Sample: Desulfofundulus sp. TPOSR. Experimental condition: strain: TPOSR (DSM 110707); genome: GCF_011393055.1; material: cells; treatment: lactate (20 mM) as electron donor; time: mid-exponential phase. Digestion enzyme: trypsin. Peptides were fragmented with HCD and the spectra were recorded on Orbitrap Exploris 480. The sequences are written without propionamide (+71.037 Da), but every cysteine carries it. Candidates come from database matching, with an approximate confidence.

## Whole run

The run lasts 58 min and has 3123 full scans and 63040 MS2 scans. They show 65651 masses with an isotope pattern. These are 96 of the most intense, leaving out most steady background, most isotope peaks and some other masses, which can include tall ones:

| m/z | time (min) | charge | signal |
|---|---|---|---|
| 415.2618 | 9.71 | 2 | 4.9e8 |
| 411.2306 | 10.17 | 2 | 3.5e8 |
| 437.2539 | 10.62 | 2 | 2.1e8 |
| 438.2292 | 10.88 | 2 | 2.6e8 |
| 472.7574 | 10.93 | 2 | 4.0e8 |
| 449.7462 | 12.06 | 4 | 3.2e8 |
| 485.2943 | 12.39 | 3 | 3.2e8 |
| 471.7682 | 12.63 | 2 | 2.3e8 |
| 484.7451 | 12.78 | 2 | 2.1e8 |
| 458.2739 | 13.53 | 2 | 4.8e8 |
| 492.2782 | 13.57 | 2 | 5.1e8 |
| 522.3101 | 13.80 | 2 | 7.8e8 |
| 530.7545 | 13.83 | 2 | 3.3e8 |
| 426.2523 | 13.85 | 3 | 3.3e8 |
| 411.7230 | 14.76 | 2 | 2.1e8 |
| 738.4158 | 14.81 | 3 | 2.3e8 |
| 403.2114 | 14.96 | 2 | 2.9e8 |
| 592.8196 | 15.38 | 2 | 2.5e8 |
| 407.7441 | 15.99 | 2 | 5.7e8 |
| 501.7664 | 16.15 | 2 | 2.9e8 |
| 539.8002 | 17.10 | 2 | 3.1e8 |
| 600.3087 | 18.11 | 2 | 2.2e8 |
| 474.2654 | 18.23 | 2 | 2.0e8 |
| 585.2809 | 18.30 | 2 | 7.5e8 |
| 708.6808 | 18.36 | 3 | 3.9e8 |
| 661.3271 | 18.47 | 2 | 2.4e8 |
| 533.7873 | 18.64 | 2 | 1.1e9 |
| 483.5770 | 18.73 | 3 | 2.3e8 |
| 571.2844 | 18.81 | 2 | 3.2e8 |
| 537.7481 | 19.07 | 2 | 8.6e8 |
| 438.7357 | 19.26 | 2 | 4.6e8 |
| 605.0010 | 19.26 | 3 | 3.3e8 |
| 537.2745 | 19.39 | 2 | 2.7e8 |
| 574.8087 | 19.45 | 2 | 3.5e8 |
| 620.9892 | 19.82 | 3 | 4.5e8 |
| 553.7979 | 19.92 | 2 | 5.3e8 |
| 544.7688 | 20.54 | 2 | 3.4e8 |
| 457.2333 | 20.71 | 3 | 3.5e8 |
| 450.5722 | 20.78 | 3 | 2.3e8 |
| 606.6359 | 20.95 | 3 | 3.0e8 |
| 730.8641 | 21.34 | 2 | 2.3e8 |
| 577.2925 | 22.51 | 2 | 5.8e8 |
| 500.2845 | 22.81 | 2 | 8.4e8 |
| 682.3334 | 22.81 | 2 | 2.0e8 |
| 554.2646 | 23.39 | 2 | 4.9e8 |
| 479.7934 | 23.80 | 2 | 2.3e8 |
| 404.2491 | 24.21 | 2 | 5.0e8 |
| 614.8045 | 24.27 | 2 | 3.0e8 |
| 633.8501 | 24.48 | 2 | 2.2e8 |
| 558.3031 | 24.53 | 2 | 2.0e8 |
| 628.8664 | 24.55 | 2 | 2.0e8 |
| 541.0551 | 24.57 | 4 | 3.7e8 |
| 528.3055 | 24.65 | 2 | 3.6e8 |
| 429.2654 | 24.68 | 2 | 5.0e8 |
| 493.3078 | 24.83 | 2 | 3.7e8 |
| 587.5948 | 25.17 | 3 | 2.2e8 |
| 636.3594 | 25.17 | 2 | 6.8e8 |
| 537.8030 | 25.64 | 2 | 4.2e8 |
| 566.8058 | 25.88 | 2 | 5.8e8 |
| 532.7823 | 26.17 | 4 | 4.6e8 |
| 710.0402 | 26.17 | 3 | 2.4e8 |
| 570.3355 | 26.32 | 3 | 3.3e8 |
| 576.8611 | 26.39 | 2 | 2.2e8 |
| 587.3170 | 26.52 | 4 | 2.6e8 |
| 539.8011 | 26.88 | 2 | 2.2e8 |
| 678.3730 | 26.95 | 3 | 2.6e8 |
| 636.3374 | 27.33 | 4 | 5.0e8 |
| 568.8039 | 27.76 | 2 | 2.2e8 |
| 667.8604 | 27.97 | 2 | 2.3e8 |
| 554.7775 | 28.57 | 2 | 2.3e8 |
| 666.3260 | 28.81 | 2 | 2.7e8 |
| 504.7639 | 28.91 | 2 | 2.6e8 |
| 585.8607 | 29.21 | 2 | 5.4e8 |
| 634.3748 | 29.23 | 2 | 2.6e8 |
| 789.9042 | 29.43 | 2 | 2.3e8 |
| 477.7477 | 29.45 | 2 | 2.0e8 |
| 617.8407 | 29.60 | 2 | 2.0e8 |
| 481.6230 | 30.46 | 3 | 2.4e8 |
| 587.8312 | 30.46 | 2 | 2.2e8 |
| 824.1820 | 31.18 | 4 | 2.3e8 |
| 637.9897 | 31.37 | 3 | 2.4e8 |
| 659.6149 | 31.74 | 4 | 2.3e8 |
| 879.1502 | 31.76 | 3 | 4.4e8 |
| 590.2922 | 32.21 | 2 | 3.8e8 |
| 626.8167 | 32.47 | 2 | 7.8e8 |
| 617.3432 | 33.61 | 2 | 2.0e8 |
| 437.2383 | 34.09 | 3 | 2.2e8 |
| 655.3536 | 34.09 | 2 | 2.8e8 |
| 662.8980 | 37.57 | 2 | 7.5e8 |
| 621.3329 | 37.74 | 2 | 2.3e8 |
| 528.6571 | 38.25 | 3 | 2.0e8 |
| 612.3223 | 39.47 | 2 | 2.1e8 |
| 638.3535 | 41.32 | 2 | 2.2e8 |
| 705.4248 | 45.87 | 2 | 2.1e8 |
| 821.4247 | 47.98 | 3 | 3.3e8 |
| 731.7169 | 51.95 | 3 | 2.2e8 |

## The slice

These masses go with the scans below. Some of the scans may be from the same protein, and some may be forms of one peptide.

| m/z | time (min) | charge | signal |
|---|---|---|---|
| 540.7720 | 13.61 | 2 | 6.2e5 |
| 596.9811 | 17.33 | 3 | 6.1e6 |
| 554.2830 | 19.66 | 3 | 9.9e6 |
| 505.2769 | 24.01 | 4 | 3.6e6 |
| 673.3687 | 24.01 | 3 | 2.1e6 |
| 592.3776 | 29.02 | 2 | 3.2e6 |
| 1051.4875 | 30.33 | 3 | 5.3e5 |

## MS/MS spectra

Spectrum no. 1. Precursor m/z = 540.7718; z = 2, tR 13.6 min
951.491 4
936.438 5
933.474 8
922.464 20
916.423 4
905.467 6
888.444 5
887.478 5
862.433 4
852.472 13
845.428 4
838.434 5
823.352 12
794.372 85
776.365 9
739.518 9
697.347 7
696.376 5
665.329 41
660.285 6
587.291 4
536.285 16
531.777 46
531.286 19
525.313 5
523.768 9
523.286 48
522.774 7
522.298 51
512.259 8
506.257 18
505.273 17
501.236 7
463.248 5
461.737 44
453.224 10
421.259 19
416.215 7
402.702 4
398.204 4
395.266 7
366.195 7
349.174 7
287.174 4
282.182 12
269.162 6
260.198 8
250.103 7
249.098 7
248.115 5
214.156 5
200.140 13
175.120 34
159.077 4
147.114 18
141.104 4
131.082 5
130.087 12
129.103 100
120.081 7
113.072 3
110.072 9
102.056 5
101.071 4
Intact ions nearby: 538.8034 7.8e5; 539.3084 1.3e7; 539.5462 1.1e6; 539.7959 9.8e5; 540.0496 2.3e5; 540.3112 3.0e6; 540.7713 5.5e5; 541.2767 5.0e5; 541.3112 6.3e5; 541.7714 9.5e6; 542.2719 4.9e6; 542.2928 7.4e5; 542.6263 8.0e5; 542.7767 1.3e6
Ranked matches:
- GTKEEDFVR: near certain
From: DNA gyrase subunit A (gyrA, A0A1M6D0Y0, Desulfofundulus thermosubterraneus)
Ions assigned: 794.372 y6, 461.737 y7++, 665.329 y5, 175.120 y1, 922.464 y7, 421.259 y3, 536.285 y4, 453.224 y7-NH3++, 776.365 y6-H2O, 512.259 y8++, 416.215 b4, 120.081 immonium F, 269.162 b3-H2O, 660.285 b6, 131.082 a2, 102.056 immonium E, 159.077 b2, 398.204 b4-H2O, 287.174 b3

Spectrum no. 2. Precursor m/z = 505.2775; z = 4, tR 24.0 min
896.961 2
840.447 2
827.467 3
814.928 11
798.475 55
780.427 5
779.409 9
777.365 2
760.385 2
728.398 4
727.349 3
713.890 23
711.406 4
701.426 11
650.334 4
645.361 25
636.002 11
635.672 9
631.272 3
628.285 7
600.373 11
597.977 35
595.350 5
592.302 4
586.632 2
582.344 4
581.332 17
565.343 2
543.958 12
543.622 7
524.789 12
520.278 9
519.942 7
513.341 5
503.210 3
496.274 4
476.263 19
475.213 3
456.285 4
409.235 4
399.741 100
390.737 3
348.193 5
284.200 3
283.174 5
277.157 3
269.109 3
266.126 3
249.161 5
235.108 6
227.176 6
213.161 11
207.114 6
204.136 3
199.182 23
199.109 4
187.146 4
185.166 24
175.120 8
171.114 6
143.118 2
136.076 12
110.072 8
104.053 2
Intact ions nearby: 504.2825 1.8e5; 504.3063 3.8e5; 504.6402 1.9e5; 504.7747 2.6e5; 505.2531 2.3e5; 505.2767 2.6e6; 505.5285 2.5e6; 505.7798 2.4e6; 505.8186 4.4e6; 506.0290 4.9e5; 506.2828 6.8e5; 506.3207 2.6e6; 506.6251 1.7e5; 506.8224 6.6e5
Ranked matches:
- ILYAMHQLGLTPDRPHR: near certain
From: DNA gyrase subunit A (gyrA, A0A1M6D0Y0, Desulfofundulus thermosubterraneus)
Ions assigned: 597.977 y15+++, 645.361 y11++, 713.890 y12++, 199.182 a2, 476.263 y12+++, 581.332 y10++, 136.076 immonium Y, 524.789 y9++, 543.958 y14+++ isotope, 636.002 y16+++ isotope, 814.928 y14++, 779.409 y13++, 635.672 y16+++, 520.278 y13+++ isotope, 110.072 immonium H, 175.120 y1, 519.942 y13+++, 543.622 y14+++, 235.108 int YA, 227.176 b2, 207.114 int YA-CO, 171.114 int LG, 249.161 int LY-CO, 283.174 y4++, 348.193 int LYA, 496.274 y8++, 199.109 int TP, 409.235 y3, 277.157 int LY, 269.109 int MH, 284.200 int LGL, 266.126 int HQ, 503.210 int YAMH, 104.053 immonium M, 760.385 y6-NH3, 143.118 int LG-CO
Looks chimeric with: VLPTSPLVGK [z=2] - 204.136 y2, 213.161 b2, 513.341 y5, 595.350 b6, 600.373 y6, 701.426 y7, 798.475 y8

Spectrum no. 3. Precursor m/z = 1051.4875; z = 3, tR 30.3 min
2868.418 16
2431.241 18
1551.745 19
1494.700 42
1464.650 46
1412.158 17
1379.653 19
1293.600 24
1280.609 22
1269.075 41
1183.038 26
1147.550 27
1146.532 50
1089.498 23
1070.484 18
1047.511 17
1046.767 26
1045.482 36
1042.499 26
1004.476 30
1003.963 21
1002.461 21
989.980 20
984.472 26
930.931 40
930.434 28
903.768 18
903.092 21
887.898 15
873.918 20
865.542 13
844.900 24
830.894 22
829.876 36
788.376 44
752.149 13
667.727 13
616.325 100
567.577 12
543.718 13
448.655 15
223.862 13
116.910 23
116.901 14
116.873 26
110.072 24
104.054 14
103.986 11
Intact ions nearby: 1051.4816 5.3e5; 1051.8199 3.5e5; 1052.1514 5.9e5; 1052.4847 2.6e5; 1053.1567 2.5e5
Ranked matches:
- MAQDFASRYPLVDGHGNFGSVDGDAPAAMR: very likely
From: DNA gyrase subunit A (gyrA, A0A1M6D0Y0, Desulfofundulus thermosubterraneus)
Ions assigned: 616.325 y6, 1146.532 y12, 1464.650 y15, 788.376 y8, 1494.700 b13, 1269.075 b24++, 930.931 b17++ isotope, 1045.482 precursor-H2O+++, 829.876 y17++, 930.434 b17++, 1183.038 b22++, 984.472 y10-H2O, 110.072 immonium H, 844.900 b15++, 1293.600 y13, 1089.498 y11, 1280.609 b11, 1003.963 b18++, 1002.461 y10, 1379.653 b12, 1551.745 b14, 1070.484 b9, 104.054 immonium M

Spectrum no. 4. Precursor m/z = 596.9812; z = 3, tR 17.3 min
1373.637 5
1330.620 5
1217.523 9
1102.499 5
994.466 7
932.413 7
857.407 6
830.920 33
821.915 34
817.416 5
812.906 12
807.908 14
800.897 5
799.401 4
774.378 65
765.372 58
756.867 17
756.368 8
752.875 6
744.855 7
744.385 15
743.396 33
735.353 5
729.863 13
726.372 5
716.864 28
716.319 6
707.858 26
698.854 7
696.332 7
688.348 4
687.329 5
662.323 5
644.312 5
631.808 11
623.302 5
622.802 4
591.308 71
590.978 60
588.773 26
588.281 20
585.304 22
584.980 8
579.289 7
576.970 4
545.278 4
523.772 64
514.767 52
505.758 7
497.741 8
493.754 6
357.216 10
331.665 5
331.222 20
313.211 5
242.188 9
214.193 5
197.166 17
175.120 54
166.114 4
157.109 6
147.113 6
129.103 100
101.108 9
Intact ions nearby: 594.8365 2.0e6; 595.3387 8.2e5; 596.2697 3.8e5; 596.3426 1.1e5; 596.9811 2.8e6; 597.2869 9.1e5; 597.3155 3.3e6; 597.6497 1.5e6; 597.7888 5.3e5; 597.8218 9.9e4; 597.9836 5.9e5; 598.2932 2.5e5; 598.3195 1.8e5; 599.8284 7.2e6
Ranked matches:
- KIDGITDLRDESDRR: near certain
From: DNA gyrase subunit A (gyrA, A0A1M6D0Y0, Desulfofundulus thermosubterraneus)
Ions assigned: 591.308 precursor-NH3+++, 774.378 y13++, 523.772 y8++, 590.978 precursor-H2O+++, 765.372 y13-H2O++, 175.120 y1, 514.767 y8-H2O++, 821.915 y14-H2O++, 743.396 b7, 830.920 y14++, 716.864 y12++, 707.858 y12-H2O++, 331.222 y2, 807.908 b14++, 729.863 b13++, 631.808 y10++, 357.216 b3, 101.108 a1, 242.188 b2, 157.109 y1-H2O, 313.211 y2-H2O, 331.665 y5++, 623.302 y10-NH3++, 214.193 a2, 726.372 b7-NH3, 644.312 y5-H2O, 662.323 y5, 166.114 y2++, 688.348 y11++, 799.401 b14-NH3++, 622.802 y10-H2O++

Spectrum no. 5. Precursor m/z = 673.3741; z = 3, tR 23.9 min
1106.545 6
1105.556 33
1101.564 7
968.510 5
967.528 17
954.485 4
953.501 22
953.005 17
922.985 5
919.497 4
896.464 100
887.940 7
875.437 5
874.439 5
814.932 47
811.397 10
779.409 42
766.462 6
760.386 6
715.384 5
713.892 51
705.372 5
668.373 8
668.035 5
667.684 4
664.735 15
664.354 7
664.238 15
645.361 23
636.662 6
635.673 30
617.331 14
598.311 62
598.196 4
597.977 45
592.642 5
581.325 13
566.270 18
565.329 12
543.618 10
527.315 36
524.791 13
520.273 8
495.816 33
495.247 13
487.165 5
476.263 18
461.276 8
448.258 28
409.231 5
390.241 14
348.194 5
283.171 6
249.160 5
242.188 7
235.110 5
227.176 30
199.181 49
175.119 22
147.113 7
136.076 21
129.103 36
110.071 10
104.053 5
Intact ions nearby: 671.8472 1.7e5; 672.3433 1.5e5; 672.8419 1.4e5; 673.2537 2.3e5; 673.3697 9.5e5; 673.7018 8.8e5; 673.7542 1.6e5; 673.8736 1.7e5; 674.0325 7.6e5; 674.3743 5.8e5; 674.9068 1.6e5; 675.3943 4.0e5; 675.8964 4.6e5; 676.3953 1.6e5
Same neutral mass as scan 2, at another charge and at about the same time. The peaks in common include scan 2's y9++, y10++, y11++, y12++, y13++, y14++, y15+++ and y16+++.
Ranked matches:
- ILYAMHQLGLTPDRPHR: very likely
From: DNA gyrase subunit A (gyrA, A0A1M6D0Y0, Desulfofundulus thermosubterraneus)
Ions assigned: 896.464 y15++, 598.311 y15+++ isotope, 713.892 y12++, 199.181 a2, 814.932 y14++, 597.977 y15+++, 779.409 y13++, 635.673 y16+++, 227.176 b2, 645.361 y11++, 175.119 y1, 953.501 b8-NH3, 136.076 immonium Y, 953.005 y16++, 390.241 b3, 581.325 y10++, 524.791 y9++, 565.329 y4, 110.071 immonium H, 461.276 b4, 887.940 y15-NH3++, 760.386 y6-NH3, 283.171 y4++, 705.372 y12-NH3++, 348.194 int LYA, 104.053 immonium M, 409.231 y3, 235.110 int YA, 667.684 precursor-NH3+++

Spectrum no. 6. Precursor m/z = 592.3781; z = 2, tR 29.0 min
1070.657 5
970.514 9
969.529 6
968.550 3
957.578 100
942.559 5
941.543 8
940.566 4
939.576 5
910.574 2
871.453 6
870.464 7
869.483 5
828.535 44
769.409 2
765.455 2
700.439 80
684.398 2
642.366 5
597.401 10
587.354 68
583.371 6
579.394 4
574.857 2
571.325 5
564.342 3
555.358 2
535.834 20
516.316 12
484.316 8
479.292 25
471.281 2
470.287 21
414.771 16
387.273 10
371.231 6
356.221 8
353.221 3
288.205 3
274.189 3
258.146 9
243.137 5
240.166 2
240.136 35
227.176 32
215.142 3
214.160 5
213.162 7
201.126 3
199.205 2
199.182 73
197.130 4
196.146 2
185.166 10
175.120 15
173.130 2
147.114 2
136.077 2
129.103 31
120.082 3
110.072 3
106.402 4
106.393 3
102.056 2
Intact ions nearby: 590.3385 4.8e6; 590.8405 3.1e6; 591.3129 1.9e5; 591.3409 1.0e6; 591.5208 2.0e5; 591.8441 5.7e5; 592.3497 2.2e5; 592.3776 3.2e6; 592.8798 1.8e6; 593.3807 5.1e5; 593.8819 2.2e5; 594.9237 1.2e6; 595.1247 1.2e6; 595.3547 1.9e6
Ranked matches:
- LIEKIAELVR: near certain
From: DNA gyrase subunit A (gyrA, A0A1M6D0Y0, Desulfofundulus thermosubterraneus)
Ions assigned: 957.578 y8, 700.439 y6, 199.182 a2, 587.354 y5, 828.535 y7, 240.136 int EK-H2O, 227.176 b2, 479.292 y8++, 470.287 y8-H2O++, 535.834 y9++, 414.771 y7++, 175.120 y1, 516.316 y4, 597.401 b5, 387.273 y3, 185.166 int LV-CO, 258.146 int EK, 356.221 b3, 484.316 b4, 213.162 int LV, 583.371 precursor-H2O++, 371.231 int IEK, 939.576 y8-H2O, 1070.657 y9, 243.137 int IE, 579.394 b5-H2O, 215.142 int IE-CO, 274.189 y2, 353.221 int IEK-H2O, 102.056 immonium E, 910.574 b8

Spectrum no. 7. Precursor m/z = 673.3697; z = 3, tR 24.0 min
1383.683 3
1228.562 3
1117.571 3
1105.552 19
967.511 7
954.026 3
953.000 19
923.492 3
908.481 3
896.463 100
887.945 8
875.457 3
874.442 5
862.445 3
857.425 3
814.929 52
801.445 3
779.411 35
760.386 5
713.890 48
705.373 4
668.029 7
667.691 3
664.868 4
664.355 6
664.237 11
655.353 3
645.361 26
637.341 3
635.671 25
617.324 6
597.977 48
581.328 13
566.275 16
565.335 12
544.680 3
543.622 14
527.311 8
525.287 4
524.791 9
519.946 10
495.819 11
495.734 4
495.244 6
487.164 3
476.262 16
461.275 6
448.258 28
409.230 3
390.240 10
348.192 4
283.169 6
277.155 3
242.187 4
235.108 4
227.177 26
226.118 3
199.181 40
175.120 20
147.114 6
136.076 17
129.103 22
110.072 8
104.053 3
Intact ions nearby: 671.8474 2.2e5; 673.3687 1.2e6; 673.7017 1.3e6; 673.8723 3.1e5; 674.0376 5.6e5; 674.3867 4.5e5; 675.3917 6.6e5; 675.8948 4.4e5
The same neutral mass as scan 2, at another charge and at about the same time. Recurring here: scan 2's y10++, y11++, y12++, y13++, y14++, y14+++, y15+++ and y16+++.
Ranked matches:
- ILYAMHQLGLTPDRPHR: near certain
From: DNA gyrase subunit A (gyrA, A0A1M6D0Y0, Desulfofundulus thermosubterraneus)
Ions assigned: 896.463 y15++, 814.929 y14++, 713.890 y12++, 597.977 y15+++, 199.181 a2, 779.411 y13++, 227.177 b2, 645.361 y11++, 635.671 y16+++, 175.120 y1, 953.000 y16++, 136.076 immonium Y, 543.622 y14+++, 581.328 y10++, 565.335 y4, 390.240 b3, 524.791 y9++, 887.945 y15-NH3++, 110.072 immonium H, 668.029 precursor-NH3+++ isotope, 283.169 y4++, 461.275 b4, 760.386 y6-NH3, 348.192 int LYA, 235.108 int YA, 705.373 y12-NH3++, 409.230 y3, 104.053 immonium M, 667.691 precursor-NH3+++, 277.155 int LY

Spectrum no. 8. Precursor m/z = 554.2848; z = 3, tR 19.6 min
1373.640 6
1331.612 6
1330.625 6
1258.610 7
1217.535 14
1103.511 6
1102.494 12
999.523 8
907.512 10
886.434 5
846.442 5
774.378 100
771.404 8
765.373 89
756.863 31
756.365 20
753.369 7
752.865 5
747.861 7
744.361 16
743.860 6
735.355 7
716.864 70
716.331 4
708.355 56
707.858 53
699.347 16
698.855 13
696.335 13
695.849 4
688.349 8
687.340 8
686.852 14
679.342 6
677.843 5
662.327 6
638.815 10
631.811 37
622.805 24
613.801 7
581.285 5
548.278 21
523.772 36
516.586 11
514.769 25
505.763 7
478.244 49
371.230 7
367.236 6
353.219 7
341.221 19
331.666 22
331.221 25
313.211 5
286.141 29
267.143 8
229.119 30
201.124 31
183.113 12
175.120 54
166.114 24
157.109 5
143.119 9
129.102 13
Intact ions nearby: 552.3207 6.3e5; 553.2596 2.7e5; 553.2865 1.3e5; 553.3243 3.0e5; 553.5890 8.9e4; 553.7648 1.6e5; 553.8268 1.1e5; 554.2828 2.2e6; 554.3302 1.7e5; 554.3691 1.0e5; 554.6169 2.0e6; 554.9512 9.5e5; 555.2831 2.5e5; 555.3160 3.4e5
Compared with scan 4, this peptide measures about 128.09 Da lighter. Shared peaks include scan 4's y2++, y5, y5++, y8++, y10++, y11++, y12++ and y13++. Shifted by that mass, divided by the ion's charge: that scan's b3 to 229.119 (b2 here), b14++ to 743.860 (b13++ here).
Ranked matches:
- IDGITDLRDESDRR: near certain
From: DNA gyrase subunit A (gyrA, A0A1M6D0Y0, Desulfofundulus thermosubterraneus)
Ions assigned: 774.378 y13++, 765.373 y13-H2O++, 716.864 y12++, 708.355 y12-NH3++, 175.120 y1, 707.858 y12-H2O++, 478.244 y12+++, 631.811 y10++, 523.772 y8++, 201.124 a2, 229.119 b2, 286.141 b3, 514.769 y8-H2O++, 331.221 y2, 622.805 y10-H2O++, 166.114 y2++, 331.666 y5++, 548.278 precursor-H2O+++, 516.586 y13+++, 688.349 y11++, 267.143 y4++, 999.523 b9, 735.355 b13-NH3++, 662.327 y5, 1330.625 b12, 743.860 b13++, 679.342 y11-H2O++, 313.211 y2-H2O, 581.285 y9++, 157.109 y1-H2O

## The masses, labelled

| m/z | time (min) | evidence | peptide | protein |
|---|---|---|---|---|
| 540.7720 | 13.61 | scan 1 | GTKEEDFVR | gyrA |
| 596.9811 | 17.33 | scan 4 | KIDGITDLRDESDRR | gyrA |
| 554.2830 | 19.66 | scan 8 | IDGITDLRDESDRR | gyrA |
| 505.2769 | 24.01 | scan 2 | ILYAMHQLGLTPDRPHR | gyrA |
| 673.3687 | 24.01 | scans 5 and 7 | ILYAMHQLGLTPDRPHR | gyrA |
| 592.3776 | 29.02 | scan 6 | LIEKIAELVR | gyrA |
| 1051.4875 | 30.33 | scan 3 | MAQDFASRYPLVDGHGNFGSVDGDAPAAMR | gyrA |

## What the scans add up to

- Scans 1, 2, 3, 4, 5, 6, 7 and 8: 6 peptides of DNA gyrase subunit A (gyrA, A0A1M6D0Y0, Desulfofundulus thermosubterraneus). These scans cover residues 49-65, 93-122, 273-282, 285-299 and 537-545 of its 809 residues.